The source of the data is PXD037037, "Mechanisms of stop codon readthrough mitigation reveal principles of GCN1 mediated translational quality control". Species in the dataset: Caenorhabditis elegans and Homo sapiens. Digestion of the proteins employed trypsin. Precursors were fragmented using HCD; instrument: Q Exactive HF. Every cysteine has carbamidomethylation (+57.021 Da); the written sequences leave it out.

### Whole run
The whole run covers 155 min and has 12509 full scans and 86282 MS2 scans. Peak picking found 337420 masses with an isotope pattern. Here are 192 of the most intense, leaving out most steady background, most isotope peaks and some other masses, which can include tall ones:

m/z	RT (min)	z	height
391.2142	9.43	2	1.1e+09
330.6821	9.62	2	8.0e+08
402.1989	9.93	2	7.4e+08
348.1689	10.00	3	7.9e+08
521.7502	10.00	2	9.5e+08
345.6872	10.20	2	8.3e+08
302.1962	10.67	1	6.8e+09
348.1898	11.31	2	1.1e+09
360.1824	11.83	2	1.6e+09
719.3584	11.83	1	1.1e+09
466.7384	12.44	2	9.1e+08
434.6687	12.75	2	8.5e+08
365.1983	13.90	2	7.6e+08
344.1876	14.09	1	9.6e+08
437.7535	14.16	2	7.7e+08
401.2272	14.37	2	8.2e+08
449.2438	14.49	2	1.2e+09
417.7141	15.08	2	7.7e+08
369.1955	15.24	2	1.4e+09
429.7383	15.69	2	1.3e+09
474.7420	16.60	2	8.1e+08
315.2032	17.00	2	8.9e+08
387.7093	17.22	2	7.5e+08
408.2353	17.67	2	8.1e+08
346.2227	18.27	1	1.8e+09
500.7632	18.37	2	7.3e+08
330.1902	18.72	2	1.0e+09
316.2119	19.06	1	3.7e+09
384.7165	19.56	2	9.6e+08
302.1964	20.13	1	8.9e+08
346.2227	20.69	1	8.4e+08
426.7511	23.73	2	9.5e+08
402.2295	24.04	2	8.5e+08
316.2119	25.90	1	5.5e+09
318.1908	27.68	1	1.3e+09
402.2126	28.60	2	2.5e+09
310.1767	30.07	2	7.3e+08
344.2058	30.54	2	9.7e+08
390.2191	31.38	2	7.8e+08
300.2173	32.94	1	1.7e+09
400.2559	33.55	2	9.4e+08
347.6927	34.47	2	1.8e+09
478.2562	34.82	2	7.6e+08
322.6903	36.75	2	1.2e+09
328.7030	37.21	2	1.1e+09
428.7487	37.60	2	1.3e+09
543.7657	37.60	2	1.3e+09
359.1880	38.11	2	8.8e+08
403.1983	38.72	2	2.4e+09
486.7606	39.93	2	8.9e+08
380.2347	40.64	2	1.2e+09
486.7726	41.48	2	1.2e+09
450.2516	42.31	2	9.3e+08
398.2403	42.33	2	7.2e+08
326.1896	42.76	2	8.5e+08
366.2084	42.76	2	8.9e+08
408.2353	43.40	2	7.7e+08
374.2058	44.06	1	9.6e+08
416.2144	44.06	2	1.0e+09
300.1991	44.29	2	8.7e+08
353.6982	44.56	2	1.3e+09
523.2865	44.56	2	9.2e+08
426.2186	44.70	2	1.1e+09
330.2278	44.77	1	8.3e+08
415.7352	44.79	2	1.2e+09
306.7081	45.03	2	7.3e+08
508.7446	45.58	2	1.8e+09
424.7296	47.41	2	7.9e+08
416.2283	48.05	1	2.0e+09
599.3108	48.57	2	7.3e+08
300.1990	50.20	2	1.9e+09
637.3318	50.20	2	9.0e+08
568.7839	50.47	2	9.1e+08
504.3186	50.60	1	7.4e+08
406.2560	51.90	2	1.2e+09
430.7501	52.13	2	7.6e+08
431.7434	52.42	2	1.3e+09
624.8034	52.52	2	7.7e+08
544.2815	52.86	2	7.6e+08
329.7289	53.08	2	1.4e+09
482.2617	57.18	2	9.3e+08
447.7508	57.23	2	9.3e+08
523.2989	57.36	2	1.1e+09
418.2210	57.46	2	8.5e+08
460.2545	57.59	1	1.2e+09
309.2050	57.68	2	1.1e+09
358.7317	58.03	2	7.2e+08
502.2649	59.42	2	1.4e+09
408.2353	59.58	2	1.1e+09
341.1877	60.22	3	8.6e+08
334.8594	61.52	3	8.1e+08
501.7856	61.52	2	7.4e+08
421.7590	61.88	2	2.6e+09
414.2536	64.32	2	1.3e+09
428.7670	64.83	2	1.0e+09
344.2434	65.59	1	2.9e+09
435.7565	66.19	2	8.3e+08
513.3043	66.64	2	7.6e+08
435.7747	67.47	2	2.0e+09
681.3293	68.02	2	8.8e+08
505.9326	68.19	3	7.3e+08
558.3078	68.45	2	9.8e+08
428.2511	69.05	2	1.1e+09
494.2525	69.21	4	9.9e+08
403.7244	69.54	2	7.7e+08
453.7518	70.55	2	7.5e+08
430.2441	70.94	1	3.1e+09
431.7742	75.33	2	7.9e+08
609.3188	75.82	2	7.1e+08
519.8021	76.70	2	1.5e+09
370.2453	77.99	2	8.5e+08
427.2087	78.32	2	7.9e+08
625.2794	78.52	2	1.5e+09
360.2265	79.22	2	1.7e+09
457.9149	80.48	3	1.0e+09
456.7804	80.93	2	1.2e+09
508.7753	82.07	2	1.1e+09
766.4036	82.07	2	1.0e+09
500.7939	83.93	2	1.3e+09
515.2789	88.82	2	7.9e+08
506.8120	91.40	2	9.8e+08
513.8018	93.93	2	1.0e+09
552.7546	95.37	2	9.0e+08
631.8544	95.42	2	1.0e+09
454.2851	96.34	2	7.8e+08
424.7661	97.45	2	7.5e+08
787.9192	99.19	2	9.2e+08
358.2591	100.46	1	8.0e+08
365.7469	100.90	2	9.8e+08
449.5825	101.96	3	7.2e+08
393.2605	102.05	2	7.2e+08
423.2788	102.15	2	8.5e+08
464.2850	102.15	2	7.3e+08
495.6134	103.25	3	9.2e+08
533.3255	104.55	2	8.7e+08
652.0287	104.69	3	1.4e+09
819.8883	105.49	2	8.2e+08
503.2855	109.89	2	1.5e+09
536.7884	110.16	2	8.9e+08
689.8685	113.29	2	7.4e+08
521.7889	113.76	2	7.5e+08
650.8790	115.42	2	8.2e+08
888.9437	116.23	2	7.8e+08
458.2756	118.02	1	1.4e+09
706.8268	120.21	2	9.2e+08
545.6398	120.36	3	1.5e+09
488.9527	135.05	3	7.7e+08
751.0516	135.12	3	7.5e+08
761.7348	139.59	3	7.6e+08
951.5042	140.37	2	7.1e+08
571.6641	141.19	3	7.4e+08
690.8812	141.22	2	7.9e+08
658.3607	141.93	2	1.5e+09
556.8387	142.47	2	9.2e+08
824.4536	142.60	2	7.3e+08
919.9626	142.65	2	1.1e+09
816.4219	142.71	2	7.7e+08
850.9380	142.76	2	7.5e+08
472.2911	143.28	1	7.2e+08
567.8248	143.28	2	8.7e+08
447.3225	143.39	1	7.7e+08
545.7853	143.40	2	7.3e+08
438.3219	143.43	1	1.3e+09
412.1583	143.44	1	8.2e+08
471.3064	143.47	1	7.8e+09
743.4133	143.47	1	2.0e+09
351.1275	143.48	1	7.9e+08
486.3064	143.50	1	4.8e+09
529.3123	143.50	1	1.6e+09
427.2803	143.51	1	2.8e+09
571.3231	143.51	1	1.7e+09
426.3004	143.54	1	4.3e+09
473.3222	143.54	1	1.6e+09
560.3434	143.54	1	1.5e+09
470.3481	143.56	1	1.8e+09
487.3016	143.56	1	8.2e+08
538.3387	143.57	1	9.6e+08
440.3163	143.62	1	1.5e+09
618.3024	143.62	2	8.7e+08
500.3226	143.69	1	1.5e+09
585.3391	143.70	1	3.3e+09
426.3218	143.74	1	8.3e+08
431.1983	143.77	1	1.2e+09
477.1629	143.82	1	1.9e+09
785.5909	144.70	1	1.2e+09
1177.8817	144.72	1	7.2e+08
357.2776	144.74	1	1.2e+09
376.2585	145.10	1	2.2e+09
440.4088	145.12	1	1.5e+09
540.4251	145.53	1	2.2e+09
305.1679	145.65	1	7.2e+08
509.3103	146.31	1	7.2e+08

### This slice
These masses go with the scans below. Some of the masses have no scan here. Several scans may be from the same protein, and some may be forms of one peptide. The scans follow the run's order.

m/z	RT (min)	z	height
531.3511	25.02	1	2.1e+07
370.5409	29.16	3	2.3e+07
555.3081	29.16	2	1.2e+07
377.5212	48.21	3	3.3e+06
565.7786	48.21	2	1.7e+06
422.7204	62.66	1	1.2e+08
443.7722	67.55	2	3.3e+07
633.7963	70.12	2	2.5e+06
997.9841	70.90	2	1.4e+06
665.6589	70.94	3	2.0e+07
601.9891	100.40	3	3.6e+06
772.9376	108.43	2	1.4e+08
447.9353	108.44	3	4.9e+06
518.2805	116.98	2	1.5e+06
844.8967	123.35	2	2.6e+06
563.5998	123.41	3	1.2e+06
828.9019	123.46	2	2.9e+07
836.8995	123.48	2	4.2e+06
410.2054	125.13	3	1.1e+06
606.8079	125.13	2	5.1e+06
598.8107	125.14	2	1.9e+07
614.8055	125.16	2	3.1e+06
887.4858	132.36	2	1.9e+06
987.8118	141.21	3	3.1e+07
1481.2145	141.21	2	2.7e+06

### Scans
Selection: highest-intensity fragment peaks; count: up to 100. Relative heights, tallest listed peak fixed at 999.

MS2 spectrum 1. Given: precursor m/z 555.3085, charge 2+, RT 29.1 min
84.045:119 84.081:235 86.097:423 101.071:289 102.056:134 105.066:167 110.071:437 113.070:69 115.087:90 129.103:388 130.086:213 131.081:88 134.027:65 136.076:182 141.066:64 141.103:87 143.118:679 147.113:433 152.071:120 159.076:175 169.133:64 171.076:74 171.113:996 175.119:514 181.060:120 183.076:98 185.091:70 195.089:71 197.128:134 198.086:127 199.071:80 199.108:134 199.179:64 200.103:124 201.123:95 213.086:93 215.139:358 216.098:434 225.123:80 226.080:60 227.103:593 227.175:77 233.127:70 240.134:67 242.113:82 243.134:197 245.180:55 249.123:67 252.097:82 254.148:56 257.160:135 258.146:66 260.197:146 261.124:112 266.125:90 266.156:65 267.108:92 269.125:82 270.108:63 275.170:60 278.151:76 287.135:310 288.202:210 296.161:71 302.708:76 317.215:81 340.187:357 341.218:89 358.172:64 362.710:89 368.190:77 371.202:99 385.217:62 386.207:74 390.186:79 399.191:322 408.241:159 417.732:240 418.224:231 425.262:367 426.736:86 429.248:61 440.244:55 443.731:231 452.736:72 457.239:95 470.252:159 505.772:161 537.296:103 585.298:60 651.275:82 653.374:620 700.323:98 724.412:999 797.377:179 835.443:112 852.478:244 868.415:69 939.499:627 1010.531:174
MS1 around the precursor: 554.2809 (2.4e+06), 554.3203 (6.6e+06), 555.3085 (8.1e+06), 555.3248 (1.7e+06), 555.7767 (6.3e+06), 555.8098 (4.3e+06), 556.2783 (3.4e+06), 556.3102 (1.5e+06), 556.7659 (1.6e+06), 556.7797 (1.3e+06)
Call: VASQAVEHIR
Probability: 99%
Competing matches: none
Source protein: ABC-type xenobiotic transporter (pgp-2, A0A0K3AQN5)
Peak assignments: 175.119 = y1; 288.202 = y2; 425.262 = y3; 653.374 = y5; 724.412 = y6; 362.710 = y6++; 852.478 = y7; 426.736 = y7++; 939.499 = y8; 470.252 = y8++; 1010.531 = y9; 505.772 = y9++; 171.113 = b2; 258.146 = b3; 386.207 = b4; 457.239 = b5; 408.241 = y3-NH3; 835.443 = y7-NH3; 417.732 = y7-H2O++; 418.224 = y7-NH3++; 240.134 = b3-H2O; 368.190 = b4-H2O; 143.118 = a2; 429.248 = a5; 131.081 = int. AS-CO; 141.066 = int. AS-H2O; 159.076 = int. AS; 198.086 = int. SQ-H2O; 200.103 = int. QA; 216.098 = int. SQ; 267.108 = int. EH; 269.125 = int. ASQ-H2O; 287.135 = int. ASQ; 358.172 = int. ASQA; 84.045 = immonium E-H2O; 86.097 = immonium L/I; 101.071 = immonium Q; 102.056 = immonium E; 110.071 = immonium H
Likely also present: ELAPDVDHSK, charge 2, m/z 555.78; its peaks: 147.113 = y1; 243.134 = b2; 371.202 = y3; 585.298 = y5; 700.323 = y6; 797.377 = y7; 868.415 = y8

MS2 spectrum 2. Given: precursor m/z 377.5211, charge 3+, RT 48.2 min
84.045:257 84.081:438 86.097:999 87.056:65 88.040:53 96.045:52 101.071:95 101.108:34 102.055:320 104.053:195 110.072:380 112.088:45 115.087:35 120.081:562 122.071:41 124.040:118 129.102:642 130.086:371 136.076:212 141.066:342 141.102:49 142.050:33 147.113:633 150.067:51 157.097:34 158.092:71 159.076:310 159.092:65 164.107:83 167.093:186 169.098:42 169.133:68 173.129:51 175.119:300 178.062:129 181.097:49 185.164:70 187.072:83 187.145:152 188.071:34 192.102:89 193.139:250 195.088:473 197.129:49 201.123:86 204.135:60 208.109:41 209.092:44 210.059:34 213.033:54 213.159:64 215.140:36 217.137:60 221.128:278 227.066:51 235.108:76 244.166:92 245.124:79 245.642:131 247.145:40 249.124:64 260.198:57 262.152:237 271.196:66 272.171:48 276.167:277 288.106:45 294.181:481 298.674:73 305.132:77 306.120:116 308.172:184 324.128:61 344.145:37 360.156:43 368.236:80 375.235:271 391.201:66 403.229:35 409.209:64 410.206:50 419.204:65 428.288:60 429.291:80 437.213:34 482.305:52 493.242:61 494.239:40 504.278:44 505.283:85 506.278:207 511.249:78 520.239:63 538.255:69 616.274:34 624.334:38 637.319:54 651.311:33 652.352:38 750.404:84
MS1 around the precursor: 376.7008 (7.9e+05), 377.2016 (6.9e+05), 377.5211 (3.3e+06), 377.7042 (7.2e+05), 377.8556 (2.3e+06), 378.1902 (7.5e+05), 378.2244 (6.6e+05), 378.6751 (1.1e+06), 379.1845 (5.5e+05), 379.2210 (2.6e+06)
Call: GEGHLVEDFK
Probability: 99%
Competing matches: none
Source protein: Probable delta-1-pyrroline-5-carboxylate synthase (alh-13, P54889)
Peak assignments: 147.113 = y1; 294.181 = y2; 409.209 = y3; 538.255 = y4; 637.319 = y5; 750.404 = y6; 187.072 = b2; 494.239 = b5; 129.102 = y1-H2O; 130.086 = y1-NH3; 391.201 = y3-H2O; 520.239 = y4-H2O; 159.076 = a2; 306.120 = int. EGH-H2O; 308.172 = int. GHL; 324.128 = int. EGH; 344.145 = int. VED; 437.213 = int. EGHL; 84.045 = immonium E-H2O; 84.081 = immonium K-NH3; 86.097 = immonium L/I; 88.040 = immonium D; 101.108 = immonium K; 102.055 = immonium E; 110.072 = immonium H; 120.081 = immonium F

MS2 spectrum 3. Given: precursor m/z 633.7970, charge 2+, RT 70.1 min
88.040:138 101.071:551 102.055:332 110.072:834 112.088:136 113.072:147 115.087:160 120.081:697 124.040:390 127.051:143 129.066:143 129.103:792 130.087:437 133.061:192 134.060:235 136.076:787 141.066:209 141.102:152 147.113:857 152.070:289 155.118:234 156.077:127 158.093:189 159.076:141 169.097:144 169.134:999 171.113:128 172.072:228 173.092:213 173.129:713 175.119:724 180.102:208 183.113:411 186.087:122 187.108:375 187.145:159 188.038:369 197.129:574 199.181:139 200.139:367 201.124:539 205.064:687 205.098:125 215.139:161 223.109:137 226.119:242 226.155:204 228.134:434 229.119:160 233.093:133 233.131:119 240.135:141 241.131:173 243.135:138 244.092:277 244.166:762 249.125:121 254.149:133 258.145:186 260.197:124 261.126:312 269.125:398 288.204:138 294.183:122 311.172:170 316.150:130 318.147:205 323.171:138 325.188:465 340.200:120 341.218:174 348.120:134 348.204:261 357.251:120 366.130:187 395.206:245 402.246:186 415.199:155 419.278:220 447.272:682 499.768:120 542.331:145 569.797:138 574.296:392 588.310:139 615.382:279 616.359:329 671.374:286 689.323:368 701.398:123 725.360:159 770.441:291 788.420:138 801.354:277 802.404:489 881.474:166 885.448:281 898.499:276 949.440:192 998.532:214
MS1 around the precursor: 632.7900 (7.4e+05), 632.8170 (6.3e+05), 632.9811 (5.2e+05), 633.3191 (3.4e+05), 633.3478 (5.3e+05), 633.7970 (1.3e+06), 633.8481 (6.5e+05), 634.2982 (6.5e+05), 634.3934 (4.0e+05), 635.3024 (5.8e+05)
Call: GM(+15.99)IM(+15.99)IDGDNIR
Probability: 90%
Competing matches: none
Source protein: ABC-type xenobiotic transporter (pgp-2, A0A0K3AQN5)
Peak assignments: 175.119 = y1; 288.204 = y2; 402.246 = y3; 574.296 = y5; 689.323 = y6; 802.404 = y7; 949.440 = y8; 205.064 = b2; 318.147 = b3; 158.093 = y1-NH3; 885.448 = y8-CH4SO; 998.532 = y9-CH4SO; 141.066 = b2-CH4SO; 254.149 = b3-CH4SO; 88.040 = immonium D; 112.088 = immonium R-NH3

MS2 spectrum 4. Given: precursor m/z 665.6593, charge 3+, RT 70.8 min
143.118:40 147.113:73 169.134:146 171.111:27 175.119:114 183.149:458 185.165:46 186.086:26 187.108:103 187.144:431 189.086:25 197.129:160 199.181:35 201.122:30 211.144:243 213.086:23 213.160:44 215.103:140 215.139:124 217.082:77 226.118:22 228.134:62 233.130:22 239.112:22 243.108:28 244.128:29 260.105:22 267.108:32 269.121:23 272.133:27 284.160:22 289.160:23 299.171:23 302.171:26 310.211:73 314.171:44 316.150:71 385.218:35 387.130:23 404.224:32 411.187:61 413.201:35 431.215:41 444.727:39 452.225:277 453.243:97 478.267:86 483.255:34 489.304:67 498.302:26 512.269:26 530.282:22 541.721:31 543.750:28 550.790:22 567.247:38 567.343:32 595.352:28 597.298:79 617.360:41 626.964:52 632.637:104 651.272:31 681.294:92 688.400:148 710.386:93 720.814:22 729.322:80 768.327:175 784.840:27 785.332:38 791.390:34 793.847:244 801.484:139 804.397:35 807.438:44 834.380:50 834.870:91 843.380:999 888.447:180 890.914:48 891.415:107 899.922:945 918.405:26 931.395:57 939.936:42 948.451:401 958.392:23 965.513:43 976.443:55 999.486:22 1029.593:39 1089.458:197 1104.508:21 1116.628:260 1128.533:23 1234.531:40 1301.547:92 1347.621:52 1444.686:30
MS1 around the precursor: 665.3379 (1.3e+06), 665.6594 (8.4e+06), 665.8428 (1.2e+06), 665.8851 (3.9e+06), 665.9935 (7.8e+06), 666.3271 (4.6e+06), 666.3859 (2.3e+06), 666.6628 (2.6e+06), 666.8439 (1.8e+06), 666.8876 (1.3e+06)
Call: VPLVERPDGTYSNDYNR
Probability: 99%
Competing matches: none
Source protein: Innexin (inx-15, O61786)
Peak assignments: 175.119 = y1; 289.160 = y2; 452.225 = y3; 567.247 = y4; 681.294 = y5; 768.327 = y6; 931.395 = y7; 1089.458 = y9; 1301.547 = y11; 651.272 = y11++; 729.322 = y12++; 793.847 = y13++; 843.380 = y14++; 899.922 = y15++; 948.451 = y16++; 632.637 = y16+++; 197.129 = b2; 310.211 = b3; 272.133 = y2-NH3; 720.814 = y12-NH3++; 784.840 = y13-H2O++; 785.332 = y13-NH3++; 834.380 = y14-H2O++; 834.870 = y14-NH3++; 890.914 = y15-H2O++; 891.415 = y15-NH3++; 939.936 = y16-NH3++; 169.134 = a2; 183.149 = int. PL-CO; 185.165 = int. LV-CO; 211.144 = int. PL; 213.086 = int. PD; 213.160 = int. LV; 385.218 = int. VER; 498.302 = int. LVER

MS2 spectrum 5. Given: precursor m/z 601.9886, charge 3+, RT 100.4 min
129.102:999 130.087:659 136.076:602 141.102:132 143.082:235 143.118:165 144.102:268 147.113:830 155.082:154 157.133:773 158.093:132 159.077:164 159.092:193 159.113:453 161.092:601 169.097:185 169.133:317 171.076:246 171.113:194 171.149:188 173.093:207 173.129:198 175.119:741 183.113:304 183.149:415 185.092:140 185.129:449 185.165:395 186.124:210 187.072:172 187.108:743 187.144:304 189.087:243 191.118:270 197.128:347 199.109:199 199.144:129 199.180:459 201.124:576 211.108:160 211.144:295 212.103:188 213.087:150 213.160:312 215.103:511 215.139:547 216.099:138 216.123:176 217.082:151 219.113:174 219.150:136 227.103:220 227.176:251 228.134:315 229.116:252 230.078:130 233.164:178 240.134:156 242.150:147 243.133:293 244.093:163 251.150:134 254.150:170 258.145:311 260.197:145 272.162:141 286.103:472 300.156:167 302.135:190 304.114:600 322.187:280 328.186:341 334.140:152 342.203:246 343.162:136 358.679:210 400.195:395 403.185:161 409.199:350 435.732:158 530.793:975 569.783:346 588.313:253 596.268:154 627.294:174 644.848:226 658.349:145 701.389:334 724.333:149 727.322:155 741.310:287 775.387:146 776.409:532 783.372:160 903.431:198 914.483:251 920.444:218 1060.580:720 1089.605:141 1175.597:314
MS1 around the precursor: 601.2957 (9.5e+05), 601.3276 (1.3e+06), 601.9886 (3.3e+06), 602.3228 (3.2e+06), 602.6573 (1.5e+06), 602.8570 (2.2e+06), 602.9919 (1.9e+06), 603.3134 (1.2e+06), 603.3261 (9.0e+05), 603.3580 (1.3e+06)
Call: TSDVLLDPYRPGTLEK
Probability: 90%
Competing matches: none
Source protein: CaiB/baiF CoA-transferase family protein ZK892.4 (ZK892.4, Q09618)
Peak assignments: 147.113 = y1; 1060.580 = y9; 530.793 = y9++; 1175.597 = y10; 644.848 = y11++; 701.389 = y12++; 189.087 = b2; 304.114 = b3; 403.185 = b4; 129.102 = y1-H2O; 130.087 = y1-NH3; 258.145 = y2-H2O; 171.076 = b2-H2O; 286.103 = b3-H2O; 161.092 = a2; 254.150 = int. GTL-H2O; 272.162 = int. GTL; 302.135 = int. SDV; 328.186 = int. DVL; 342.203 = int. LLD; 136.076 = immonium Y

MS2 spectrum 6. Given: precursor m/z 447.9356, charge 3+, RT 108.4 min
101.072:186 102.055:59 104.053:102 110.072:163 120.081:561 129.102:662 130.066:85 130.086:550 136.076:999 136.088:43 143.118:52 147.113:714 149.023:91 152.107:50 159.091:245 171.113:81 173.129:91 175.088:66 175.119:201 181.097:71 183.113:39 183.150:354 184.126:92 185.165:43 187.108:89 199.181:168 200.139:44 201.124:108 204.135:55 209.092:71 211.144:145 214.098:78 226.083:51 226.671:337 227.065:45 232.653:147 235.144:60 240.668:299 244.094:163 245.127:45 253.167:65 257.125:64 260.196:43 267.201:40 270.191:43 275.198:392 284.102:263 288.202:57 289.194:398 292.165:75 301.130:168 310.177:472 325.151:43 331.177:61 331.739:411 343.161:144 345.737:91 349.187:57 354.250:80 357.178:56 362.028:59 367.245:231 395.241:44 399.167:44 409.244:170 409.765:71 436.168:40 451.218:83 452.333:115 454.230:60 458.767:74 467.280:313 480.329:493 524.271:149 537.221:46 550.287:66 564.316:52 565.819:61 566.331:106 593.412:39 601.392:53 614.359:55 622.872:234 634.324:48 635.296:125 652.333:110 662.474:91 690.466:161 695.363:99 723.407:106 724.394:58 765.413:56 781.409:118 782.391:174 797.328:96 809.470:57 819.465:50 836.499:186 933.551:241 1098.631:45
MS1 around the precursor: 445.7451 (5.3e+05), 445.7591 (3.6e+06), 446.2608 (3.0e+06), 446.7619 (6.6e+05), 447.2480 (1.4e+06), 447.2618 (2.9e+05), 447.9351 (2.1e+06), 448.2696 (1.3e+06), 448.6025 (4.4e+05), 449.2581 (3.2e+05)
Call: no reliable match

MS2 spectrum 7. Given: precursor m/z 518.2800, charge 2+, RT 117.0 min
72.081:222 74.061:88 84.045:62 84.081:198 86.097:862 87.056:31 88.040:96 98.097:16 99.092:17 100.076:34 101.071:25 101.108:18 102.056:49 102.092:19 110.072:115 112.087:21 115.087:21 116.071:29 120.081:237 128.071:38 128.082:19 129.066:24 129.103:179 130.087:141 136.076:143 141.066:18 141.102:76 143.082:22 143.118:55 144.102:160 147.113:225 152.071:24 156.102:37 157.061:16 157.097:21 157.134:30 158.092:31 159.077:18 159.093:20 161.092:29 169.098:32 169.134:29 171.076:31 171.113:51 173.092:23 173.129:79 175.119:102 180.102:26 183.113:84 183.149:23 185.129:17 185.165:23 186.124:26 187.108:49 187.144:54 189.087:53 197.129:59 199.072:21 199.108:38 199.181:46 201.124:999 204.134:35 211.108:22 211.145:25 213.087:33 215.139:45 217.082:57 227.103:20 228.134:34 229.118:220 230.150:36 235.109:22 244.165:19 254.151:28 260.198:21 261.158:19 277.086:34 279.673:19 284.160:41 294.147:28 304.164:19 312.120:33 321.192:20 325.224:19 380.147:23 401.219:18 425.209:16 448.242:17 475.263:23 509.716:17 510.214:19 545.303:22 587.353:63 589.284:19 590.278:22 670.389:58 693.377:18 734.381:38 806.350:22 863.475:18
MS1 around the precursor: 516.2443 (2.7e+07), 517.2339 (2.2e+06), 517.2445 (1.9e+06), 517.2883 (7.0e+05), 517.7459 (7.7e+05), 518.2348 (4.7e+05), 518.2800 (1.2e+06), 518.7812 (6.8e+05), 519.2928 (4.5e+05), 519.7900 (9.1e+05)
Call: STIM(+15.99)GLLER
Probability: 98%
Competing matches: none
Source protein: ABC-type xenobiotic transporter (pgp-2, A0A0K3AQN5)
Peak assignments: 175.119 = y1; 304.164 = y2; 587.353 = y5; 734.381 = y6; 189.087 = b2; 158.092 = y1-NH3; 670.389 = y6-CH4SO; 171.076 = b2-H2O; 284.160 = b3-H2O; 161.092 = a2; 74.061 = immonium T; 84.045 = immonium E-H2O; 86.097 = immonium L/I; 102.056 = immonium E; 112.087 = immonium R-NH3

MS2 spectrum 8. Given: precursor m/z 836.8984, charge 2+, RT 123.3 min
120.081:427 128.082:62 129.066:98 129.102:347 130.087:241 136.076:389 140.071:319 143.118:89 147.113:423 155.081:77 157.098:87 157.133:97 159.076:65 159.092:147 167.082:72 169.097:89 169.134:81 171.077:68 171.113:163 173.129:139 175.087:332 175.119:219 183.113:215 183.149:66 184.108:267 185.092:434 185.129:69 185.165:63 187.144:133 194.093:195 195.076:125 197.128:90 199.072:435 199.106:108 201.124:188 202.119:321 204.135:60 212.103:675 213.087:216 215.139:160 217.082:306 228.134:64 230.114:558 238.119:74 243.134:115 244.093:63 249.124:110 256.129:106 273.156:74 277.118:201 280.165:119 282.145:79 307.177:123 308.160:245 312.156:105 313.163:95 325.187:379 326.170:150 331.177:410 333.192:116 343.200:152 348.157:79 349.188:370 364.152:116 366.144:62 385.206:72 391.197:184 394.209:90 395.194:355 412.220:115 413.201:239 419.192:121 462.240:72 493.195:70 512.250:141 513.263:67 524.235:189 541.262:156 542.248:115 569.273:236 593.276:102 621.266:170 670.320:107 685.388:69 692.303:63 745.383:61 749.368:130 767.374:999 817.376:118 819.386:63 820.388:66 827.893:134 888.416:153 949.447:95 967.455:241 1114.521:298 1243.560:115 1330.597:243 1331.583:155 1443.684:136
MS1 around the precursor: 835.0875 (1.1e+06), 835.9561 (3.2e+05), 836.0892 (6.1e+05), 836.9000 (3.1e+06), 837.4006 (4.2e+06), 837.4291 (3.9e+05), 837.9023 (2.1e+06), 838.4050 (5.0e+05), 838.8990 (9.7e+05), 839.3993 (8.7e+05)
Call: QTLSEFEAPTGYW(+15.99)K
Probability: 75%
Competing matches: none
Source protein: Cytochrome c oxidase subunit 4 (cox-4, Q9U329), if the peptide is right
Peak assignments: 147.113 = y1; 349.188 = y2; 512.250 = y3; 569.273 = y4; 670.320 = y5; 767.374 = y6; 967.455 = y8; 1114.521 = y9; 1243.560 = y10; 1330.597 = y11; 1443.684 = y12; 230.114 = b2; 343.200 = b3; 129.102 = y1-H2O; 130.087 = y1-NH3; 331.177 = y2-H2O; 749.368 = y6-H2O; 949.447 = y8-H2O; 212.103 = b2-H2O; 213.087 = b2-NH3; 325.187 = b3-H2O; 326.170 = b3-NH3; 412.220 = b4-H2O; 413.201 = b4-NH3; 541.262 = b5-H2O; 542.248 = b5-NH3; 817.376 = b7-H2O; 888.416 = b8-H2O; 202.119 = a2; 827.893 = precursor-H2O++; 159.076 = int. TG; 169.097 = int. AP; 171.113 = int. PT-CO; 173.129 = int. LS-CO; 183.113 = int. LS-H2O; 187.144 = int. TL-CO; 197.128 = int. TL-H2O; 199.072 = int. SE-H2O; 199.106 = int. PT; 201.124 = int. LS; 215.139 = int. TL; 217.082 = int. SE; 238.119 = int. PTG-H2O; 249.124 = int. EF-CO; 256.129 = int. PTG; 277.118 = int. EF; 348.157 = int. FEA; 364.152 = int. SEF; 366.144 = int. YW(+15.99); 419.192 = int. PTGY; 493.195 = int. SEFE; 621.266 = int. PTGYW(+15.99); 120.081 = immonium F; 136.076 = immonium Y; 159.092 = immonium W

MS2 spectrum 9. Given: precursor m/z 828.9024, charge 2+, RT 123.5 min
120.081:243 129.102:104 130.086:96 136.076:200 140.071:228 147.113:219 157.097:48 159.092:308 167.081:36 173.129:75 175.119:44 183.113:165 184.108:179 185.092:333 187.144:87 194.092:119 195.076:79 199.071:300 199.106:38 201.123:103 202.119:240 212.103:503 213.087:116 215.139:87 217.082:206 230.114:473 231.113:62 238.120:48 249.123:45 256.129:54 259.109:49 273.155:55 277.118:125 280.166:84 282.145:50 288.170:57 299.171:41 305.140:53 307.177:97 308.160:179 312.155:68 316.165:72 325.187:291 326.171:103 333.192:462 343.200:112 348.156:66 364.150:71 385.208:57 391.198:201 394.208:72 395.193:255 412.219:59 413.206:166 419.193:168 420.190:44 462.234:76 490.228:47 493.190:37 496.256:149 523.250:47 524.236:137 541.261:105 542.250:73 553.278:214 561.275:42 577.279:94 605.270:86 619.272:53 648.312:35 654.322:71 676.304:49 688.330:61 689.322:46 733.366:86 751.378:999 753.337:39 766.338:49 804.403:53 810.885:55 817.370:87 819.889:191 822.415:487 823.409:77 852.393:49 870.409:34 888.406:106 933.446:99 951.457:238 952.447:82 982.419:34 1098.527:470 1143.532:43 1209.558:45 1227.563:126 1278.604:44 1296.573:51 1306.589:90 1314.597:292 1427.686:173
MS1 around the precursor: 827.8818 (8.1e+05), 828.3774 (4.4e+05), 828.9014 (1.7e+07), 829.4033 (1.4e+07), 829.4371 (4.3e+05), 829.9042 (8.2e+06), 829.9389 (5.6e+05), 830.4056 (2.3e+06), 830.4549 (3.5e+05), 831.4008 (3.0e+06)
Call: QTLSEFEAPTGYWK
Probability: 99%
Competing matches: none
Source protein: Cytochrome c oxidase subunit 4 (cox-4, Q9U329)
Peak assignments: 147.113 = y1; 333.192 = y2; 496.256 = y3; 553.278 = y4; 654.322 = y5; 751.378 = y6; 822.415 = y7; 951.457 = y8; 1098.527 = y9; 1227.563 = y10; 1314.597 = y11; 1427.686 = y12; 230.114 = b2; 343.200 = b3; 129.102 = y1-H2O; 130.086 = y1-NH3; 316.165 = y2-NH3; 733.366 = y6-H2O; 804.403 = y7-H2O; 933.446 = y8-H2O; 1209.558 = y10-H2O; 212.103 = b2-H2O; 213.087 = b2-NH3; 325.187 = b3-H2O; 326.171 = b3-NH3; 412.219 = b4-H2O; 413.206 = b4-NH3; 541.261 = b5-H2O; 542.250 = b5-NH3; 688.330 = b6-H2O; 817.370 = b7-H2O; 888.406 = b8-H2O; 1143.532 = b11-H2O; 1306.589 = b12-H2O; 202.119 = a2; 819.889 = precursor-H2O++; 173.129 = int. LS-CO; 183.113 = int. LS-H2O; 187.144 = int. TL-CO; 199.071 = int. SE-H2O; 199.106 = int. PT; 201.123 = int. LS; 215.139 = int. TL; 217.082 = int. SE; 238.120 = int. PTG-H2O; 249.123 = int. EF-CO; 256.129 = int. PTG; 259.109 = int. EF-H2O; 277.118 = int. EF; 348.156 = int. FEA; 364.150 = int. SEF; 419.193 = int. PTGY; 493.190 = int. SEFE; 605.270 = int. PTGYW; 120.081 = immonium F; 136.076 = immonium Y; 159.092 = immonium W

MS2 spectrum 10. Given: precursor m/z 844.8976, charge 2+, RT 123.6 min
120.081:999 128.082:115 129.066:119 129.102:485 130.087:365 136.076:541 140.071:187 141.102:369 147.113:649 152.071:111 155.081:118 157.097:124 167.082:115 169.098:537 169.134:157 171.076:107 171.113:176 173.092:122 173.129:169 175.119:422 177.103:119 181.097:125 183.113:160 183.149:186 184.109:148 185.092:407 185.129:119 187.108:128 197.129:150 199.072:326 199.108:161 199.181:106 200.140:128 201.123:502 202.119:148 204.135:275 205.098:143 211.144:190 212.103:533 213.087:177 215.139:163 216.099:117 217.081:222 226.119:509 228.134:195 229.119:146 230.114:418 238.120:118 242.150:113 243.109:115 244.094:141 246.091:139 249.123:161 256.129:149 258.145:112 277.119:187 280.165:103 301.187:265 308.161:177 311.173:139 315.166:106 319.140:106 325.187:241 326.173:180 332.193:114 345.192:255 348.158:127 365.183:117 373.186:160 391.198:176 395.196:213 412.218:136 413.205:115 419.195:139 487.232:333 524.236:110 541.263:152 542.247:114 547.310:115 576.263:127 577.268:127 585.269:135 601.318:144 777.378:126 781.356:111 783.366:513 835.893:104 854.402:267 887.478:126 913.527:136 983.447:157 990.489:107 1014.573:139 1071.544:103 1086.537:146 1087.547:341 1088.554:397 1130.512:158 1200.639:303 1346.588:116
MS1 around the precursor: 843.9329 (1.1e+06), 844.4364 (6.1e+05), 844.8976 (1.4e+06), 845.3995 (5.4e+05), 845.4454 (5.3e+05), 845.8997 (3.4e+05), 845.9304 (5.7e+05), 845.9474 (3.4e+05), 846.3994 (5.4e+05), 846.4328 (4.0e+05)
Compared with scan 9, this peptide measures about 31.99 Da heavier. The peaks in common include scan 9's b2 and y1. Moved by the same mass: that scan's y2 to 365.183, y4 to 585.269, y6 to 783.366, y7 to 854.402, y8 to 983.447.
Call: QTLSEFEAPTGYW(+31.99)K
Probability: 90%
Competing matches: none
Source protein: Cytochrome c oxidase subunit 4 (cox-4, Q9U329)
Peak assignments: 147.113 = y1; 365.183 = y2; 585.269 = y4; 783.366 = y6; 854.402 = y7; 983.447 = y8; 1130.512 = y9; 1346.588 = y11; 230.114 = b2; 129.102 = y1-H2O; 130.087 = y1-NH3; 348.158 = y2-NH3; 419.195 = y7-NH3++; 212.103 = b2-H2O; 213.087 = b2-NH3; 325.187 = b3-H2O; 326.173 = b3-NH3; 412.218 = b4-H2O; 413.205 = b4-NH3; 541.263 = b5-H2O; 542.247 = b5-NH3; 202.119 = a2; 835.893 = precursor-H2O++; 238.120 = int. PTG-H2O; 256.129 = int. PTG; 120.081 = immonium F; 136.076 = immonium Y

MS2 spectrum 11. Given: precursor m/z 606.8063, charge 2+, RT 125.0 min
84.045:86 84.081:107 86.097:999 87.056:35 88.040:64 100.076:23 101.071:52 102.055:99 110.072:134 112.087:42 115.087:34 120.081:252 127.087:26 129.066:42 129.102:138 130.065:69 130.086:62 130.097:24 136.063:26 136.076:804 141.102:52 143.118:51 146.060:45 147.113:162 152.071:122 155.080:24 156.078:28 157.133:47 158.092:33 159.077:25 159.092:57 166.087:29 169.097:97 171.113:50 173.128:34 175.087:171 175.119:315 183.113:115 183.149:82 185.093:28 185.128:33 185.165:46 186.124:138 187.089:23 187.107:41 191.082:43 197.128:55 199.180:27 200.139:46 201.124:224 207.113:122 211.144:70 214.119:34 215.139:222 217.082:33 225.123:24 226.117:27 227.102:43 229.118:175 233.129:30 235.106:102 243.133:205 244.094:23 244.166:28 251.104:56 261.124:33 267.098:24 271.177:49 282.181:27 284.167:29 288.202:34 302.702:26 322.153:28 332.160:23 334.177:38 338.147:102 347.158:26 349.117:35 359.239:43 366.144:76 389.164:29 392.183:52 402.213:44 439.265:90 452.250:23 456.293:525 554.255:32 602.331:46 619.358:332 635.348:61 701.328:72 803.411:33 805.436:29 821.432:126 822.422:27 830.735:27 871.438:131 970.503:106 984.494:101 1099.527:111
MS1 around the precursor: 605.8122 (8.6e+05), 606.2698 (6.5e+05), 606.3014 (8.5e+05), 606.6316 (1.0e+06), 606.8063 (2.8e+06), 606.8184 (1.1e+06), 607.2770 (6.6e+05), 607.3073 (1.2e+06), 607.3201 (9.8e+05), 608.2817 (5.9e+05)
Call: LDYW(+15.99)YPAIR
Probability: 75%
Competing matches: none
Source protein: Cytochrome c oxidase subunit 4 (cox-4, Q9U329), if the peptide is right
Peak assignments: 175.119 = y1; 288.202 = y2; 359.239 = y3; 456.293 = y4; 619.358 = y5; 821.432 = y6; 984.494 = y7; 1099.527 = y8; 229.118 = b2; 392.183 = b3; 158.092 = y1-NH3; 271.177 = y2-NH3; 439.265 = y4-NH3; 602.331 = y5-NH3; 201.124 = a2; 141.102 = int. PA-CO; 157.133 = int. AI-CO; 169.097 = int. PA; 185.128 = int. AI; 233.129 = int. YP-CO; 261.124 = int. YP; 282.181 = int. PAI; 332.160 = int. YPA; 366.144 = int. YW(+15.99); 86.097 = immonium L/I; 88.040 = immonium D; 112.087 = immonium R-NH3; 136.076 = immonium Y; 159.092 = immonium W

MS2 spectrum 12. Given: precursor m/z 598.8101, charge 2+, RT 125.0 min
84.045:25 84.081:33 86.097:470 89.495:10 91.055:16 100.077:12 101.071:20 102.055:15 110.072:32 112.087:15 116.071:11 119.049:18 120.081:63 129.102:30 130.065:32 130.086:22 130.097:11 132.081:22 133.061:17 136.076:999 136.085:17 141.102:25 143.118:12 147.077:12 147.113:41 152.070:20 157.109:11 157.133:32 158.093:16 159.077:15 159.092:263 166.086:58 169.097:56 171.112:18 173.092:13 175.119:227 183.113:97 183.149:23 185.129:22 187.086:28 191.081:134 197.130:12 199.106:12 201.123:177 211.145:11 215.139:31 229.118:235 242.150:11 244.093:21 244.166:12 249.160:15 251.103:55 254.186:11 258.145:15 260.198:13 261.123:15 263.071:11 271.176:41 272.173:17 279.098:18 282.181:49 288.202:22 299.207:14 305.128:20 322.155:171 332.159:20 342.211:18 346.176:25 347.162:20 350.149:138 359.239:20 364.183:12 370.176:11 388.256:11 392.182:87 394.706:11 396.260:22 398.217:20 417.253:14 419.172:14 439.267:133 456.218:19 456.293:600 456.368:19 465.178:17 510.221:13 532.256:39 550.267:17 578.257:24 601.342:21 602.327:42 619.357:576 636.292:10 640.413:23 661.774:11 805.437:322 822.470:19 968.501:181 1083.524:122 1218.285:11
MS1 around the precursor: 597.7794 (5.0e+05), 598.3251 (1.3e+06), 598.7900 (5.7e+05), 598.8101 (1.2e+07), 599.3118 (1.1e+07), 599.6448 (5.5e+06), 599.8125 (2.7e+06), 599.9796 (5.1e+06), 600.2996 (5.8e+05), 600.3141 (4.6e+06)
Call: LDYWYPAIR
Probability: 99%
Competing matches: none
Source protein: Cytochrome c oxidase subunit 4 (cox-4, Q9U329)
Peak assignments: 175.119 = y1; 288.202 = y2; 359.239 = y3; 456.293 = y4; 619.357 = y5; 805.437 = y6; 968.501 = y7; 1083.524 = y8; 229.118 = b2; 392.182 = b3; 578.257 = b4; 157.109 = y1-H2O; 158.093 = y1-NH3; 271.176 = y2-NH3; 342.211 = y3-NH3; 439.267 = y4-NH3; 602.327 = y5-NH3; 394.706 = y6-NH3++; 201.123 = a2; 364.183 = a3; 550.267 = a4; 141.102 = int. PA-CO; 157.133 = int. AI-CO; 169.097 = int. PA; 185.129 = int. AI; 251.103 = int. DY-CO; 261.123 = int. YP; 279.098 = int. DY; 282.181 = int. PAI; 322.155 = int. YW-CO; 332.159 = int. YPA; 350.149 = int. YW; 465.178 = int. DYW; 86.097 = immonium L/I; 112.087 = immonium R-NH3; 136.076 = immonium Y; 159.092 = immonium W

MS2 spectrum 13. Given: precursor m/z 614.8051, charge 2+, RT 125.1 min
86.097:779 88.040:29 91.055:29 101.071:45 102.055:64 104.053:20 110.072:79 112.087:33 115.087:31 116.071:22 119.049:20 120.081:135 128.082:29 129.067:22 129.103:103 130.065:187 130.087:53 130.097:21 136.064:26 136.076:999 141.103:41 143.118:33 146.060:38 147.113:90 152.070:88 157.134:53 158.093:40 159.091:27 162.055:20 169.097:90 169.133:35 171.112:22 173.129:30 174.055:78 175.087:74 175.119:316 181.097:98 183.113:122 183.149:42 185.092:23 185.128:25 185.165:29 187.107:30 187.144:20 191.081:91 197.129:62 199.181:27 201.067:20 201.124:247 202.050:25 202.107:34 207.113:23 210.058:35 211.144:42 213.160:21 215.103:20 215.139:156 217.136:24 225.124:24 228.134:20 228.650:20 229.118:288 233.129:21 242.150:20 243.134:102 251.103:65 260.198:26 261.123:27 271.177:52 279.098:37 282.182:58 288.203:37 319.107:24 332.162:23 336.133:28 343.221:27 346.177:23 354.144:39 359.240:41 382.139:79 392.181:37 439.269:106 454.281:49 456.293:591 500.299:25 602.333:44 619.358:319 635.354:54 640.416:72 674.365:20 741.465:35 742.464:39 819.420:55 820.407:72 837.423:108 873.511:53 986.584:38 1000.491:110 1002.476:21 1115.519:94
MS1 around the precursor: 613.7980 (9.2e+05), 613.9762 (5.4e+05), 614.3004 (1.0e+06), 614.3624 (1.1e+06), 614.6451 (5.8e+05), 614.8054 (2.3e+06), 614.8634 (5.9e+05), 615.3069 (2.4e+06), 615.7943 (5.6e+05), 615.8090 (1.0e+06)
Against scan 12, this peptide measures about 31.99 Da heavier. Recurring here: scan 12's b2, b3, y1, y2, y3, y4 and y5. Moved by the same mass: scan 12's y6 to 837.423, y7 to 1000.491, y8 to 1115.519.
Call: LDYW(+31.99)YPAIR
Probability: 90%
Competing matches: none
Source protein: Cytochrome c oxidase subunit 4 (cox-4, Q9U329)
Peak assignments: 175.119 = y1; 288.203 = y2; 359.240 = y3; 456.293 = y4; 228.650 = y4++; 619.358 = y5; 837.423 = y6; 1000.491 = y7; 1115.519 = y8; 229.118 = b2; 392.181 = b3; 158.093 = y1-NH3; 271.177 = y2-NH3; 439.269 = y4-NH3; 602.333 = y5-NH3; 820.407 = y6-NH3; 201.124 = a2; 141.103 = int. PA-CO; 157.134 = int. AI-CO; 169.097 = int. PA; 185.128 = int. AI; 233.129 = int. YP-CO; 251.103 = int. DY-CO; 261.123 = int. YP; 279.098 = int. DY; 282.182 = int. PAI; 332.162 = int. YPA; 354.144 = int. YW(+31.99)-CO; 382.139 = int. YW(+31.99); 86.097 = immonium L/I; 88.040 = immonium D; 112.087 = immonium R-NH3; 136.076 = immonium Y; 159.091 = immonium W

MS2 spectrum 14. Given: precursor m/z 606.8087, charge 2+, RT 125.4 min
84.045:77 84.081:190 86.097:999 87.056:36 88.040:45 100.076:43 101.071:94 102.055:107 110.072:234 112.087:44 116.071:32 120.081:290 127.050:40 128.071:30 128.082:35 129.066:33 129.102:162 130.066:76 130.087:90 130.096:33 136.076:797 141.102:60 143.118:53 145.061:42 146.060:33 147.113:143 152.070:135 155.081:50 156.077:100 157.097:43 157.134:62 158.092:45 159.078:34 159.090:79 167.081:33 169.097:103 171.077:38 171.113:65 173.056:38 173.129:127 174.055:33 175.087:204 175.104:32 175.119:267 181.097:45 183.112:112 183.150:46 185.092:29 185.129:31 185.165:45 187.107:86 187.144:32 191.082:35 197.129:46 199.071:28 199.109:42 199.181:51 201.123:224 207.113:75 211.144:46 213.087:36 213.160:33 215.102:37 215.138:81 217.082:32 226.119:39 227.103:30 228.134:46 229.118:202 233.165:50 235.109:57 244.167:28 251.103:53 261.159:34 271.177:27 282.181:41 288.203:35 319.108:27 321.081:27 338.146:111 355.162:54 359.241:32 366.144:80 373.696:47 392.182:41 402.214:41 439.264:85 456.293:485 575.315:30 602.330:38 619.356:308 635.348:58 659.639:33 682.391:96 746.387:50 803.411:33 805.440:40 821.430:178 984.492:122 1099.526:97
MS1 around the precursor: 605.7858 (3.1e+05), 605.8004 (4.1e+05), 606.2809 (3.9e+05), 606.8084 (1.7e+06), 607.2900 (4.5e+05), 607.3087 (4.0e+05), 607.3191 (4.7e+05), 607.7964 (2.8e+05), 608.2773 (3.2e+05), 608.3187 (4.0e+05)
Relative to scan 12, this peptide measures about 16.00 Da heavier. Recurring here: that scan's b2, b3, y1, y2, y3, y4 and y5. Moved by the same mass: scan 12's y6 to 821.430, y7 to 984.492, y8 to 1099.526.
Call: LDYW(+15.99)YPAIR
Probability: 75%
Competing matches: none
Source protein: Cytochrome c oxidase subunit 4 (cox-4, Q9U329), if the peptide is right
Peak assignments: 175.119 = y1; 288.203 = y2; 359.241 = y3; 456.293 = y4; 619.356 = y5; 821.430 = y6; 984.492 = y7; 1099.526 = y8; 229.118 = b2; 392.182 = b3; 158.092 = y1-NH3; 271.177 = y2-NH3; 439.264 = y4-NH3; 602.330 = y5-NH3; 201.123 = a2; 141.102 = int. PA-CO; 157.134 = int. AI-CO; 169.097 = int. PA; 185.129 = int. AI; 282.181 = int. PAI; 366.144 = int. YW(+15.99); 86.097 = immonium L/I; 88.040 = immonium D; 112.087 = immonium R-NH3; 136.076 = immonium Y; 159.090 = immonium W

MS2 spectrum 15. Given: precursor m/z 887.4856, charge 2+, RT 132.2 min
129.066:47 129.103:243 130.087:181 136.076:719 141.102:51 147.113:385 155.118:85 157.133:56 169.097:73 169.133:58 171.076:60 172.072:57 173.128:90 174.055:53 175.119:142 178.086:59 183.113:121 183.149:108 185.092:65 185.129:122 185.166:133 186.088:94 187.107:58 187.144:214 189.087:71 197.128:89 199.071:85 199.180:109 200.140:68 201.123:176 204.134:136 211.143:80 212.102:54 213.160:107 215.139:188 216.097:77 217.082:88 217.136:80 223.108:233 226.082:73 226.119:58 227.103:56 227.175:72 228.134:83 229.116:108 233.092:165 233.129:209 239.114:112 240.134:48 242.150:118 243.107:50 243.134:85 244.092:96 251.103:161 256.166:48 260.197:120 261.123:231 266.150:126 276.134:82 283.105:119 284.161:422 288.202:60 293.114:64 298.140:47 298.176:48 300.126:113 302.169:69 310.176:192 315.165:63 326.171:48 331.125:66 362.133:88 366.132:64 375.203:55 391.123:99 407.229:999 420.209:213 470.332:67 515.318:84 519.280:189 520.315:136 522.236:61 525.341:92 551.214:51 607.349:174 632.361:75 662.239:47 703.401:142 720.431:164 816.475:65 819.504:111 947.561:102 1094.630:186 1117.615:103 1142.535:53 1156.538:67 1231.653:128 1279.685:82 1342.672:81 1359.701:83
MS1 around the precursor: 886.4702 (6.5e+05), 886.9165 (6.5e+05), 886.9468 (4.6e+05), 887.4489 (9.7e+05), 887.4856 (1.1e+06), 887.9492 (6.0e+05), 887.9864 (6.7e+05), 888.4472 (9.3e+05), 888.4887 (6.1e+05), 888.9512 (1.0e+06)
Call: LSTIQNSDVIAIVSEGK
Probability: 99%
Competing matches: none
Source protein: ABC-type xenobiotic transporter (pgp-2, A0A0K3AQN5)
Peak assignments: 147.113 = y1; 204.134 = y2; 420.209 = y4; 519.280 = y5; 632.361 = y6; 703.401 = y7; 816.475 = y8; 1117.615 = y11; 1231.653 = y12; 1359.701 = y13; 201.123 = b2; 302.169 = b3; 129.103 = y1-H2O; 130.087 = y1-NH3; 187.107 = y2-NH3; 315.165 = y3-H2O; 1342.672 = y13-NH3; 183.113 = b2-H2O; 284.161 = b3-H2O; 173.128 = a2

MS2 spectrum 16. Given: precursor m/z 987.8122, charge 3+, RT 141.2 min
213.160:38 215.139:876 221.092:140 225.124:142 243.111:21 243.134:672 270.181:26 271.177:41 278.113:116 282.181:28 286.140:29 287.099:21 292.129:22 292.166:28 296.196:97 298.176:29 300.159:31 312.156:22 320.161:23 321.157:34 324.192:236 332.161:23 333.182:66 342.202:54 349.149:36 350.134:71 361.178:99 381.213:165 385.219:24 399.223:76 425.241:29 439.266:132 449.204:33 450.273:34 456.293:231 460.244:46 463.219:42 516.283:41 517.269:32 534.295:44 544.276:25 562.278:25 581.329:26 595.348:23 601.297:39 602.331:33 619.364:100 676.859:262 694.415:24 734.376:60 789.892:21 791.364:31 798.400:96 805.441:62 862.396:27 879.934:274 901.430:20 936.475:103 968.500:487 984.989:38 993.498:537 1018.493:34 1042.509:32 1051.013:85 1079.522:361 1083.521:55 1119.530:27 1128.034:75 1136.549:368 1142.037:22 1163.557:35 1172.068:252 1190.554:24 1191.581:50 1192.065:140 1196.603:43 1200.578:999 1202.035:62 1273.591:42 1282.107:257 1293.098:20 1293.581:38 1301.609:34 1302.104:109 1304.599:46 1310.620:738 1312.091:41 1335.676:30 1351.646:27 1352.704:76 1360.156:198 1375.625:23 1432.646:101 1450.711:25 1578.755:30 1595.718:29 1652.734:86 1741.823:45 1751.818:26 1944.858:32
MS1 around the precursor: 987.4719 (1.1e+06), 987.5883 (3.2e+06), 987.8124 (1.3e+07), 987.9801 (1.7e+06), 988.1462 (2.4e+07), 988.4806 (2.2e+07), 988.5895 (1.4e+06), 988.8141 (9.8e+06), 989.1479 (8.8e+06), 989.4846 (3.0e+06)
Relative to scan 12, this peptide measures about 1764.81 Da heavier. The peaks in common include scan 12's y4, y5, y6, y7 and y8.
Call: ELVGYGANGDNIYQDRLDYWYPAIR
Probability: 99%
Competing matches: none
Source protein: Cytochrome c oxidase subunit 4 (cox-4, Q9U329)
Peak assignments: 456.293 = y4; 619.364 = y5; 805.441 = y6; 968.500 = y7; 1083.521 = y8; 1196.603 = y9; 1352.704 = y10; 676.859 = y10++; 734.376 = y11++; 798.400 = y12++; 879.934 = y13++; 936.475 = y14++; 993.498 = y15++; 1051.013 = y16++; 1079.522 = y17++; 1136.549 = y18++; 1172.068 = y19++; 1200.578 = y20++; 1282.107 = y21++; 1310.620 = y22++; 1360.156 = y23++; 243.134 = b2; 342.202 = b3; 399.223 = b4; 562.278 = b5; 1302.104 = b22++; 271.177 = y2-NH3; 439.266 = y4-NH3; 602.331 = y5-NH3; 1335.676 = y10-NH3; 1450.711 = y11-NH3; 1578.755 = y12-NH3; 789.892 = y12-NH3++; 1741.823 = y13-NH3; 984.989 = y15-NH3++; 1042.509 = y16-NH3++; 1128.034 = y18-NH3++; 1163.557 = y19-NH3++; 1191.581 = y20-H2O++; 1192.065 = y20-NH3++; 1273.591 = y21-NH3++; 1301.609 = y22-H2O++; 1351.646 = y23-NH3++; 225.124 = b2-H2O; 324.192 = b3-H2O; 381.213 = b4-H2O; 544.276 = b5-H2O; 601.297 = b6-H2O; 1293.098 = b22-H2O++; 1293.581 = b22-NH3++; 215.139 = a2; 534.295 = a5; 213.160 = int. LV; 221.092 = int. GY; 243.111 = int. GAN; 270.181 = int. LVG; 278.113 = int. GYG; 282.181 = int. PAI; 287.099 = int. NGD; 292.129 = int. YQ; 320.161 = int. VGY; 332.161 = int. YPA; 349.149 = int. GYGA; 385.219 = int. DRL

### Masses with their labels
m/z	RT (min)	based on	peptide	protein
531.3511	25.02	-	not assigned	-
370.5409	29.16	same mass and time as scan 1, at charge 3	VASQAVEHIR	pgp-2
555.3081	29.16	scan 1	VASQAVEHIR	pgp-2
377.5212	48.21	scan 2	GEGHLVEDFK	alh-13
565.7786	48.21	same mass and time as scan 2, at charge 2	GEGHLVEDFK	alh-13
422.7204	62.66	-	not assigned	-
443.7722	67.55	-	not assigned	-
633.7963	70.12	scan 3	GM(+15.99)IM(+15.99)IDGDNIR	pgp-2
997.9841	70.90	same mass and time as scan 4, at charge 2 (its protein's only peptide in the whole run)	VPLVERPDGTYSNDYNR	inx-15 (rests on one peptide)
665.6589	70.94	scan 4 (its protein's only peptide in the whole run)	VPLVERPDGTYSNDYNR	inx-15 (rests on one peptide)
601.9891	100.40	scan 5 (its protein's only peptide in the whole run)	TSDVLLDPYRPGTLEK	ZK892.4 (rests on one peptide)
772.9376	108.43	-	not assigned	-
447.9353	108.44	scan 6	not assigned	-
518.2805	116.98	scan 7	STIM(+15.99)GLLER	pgp-2
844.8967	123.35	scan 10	QTLSEFEAPTGYW(+31.99)K	cox-4
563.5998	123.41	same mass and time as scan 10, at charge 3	QTLSEFEAPTGYW(+31.99)K	cox-4
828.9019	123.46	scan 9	QTLSEFEAPTGYWK	cox-4
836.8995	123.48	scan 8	QTLSEFEAPTGYW(+15.99)K (uncertain)	cox-4, if the peptide is right
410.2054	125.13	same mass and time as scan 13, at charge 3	LDYW(+31.99)YPAIR	cox-4
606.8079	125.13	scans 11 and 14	LDYW(+15.99)YPAIR (uncertain)	cox-4, if the peptide is right
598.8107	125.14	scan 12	LDYWYPAIR	cox-4
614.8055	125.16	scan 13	LDYW(+31.99)YPAIR	cox-4
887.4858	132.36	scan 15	LSTIQNSDVIAIVSEGK	pgp-2
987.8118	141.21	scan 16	ELVGYGANGDNIYQDRLDYWYPAIR	cox-4
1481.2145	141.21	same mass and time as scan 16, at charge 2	ELVGYGANGDNIYQDRLDYWYPAIR	cox-4

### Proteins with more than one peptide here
- Scans 1, 3, 7 and 15: 4 peptides of ABC-type xenobiotic transporter (pgp-2, A0A0K3AQN5). These scans cover residues 914-923, 1094-1102, 1109-1119 and 1250-1266 of its 1296 residues.
- Scans 9, 10, 12, 13 and 16: 3 peptides of Cytochrome c oxidase subunit 4 (cox-4, Q9U329). These scans cover residues 34-58 and 95-108 of its 175 residues. Scans 8, 11 and 14 may belong here too.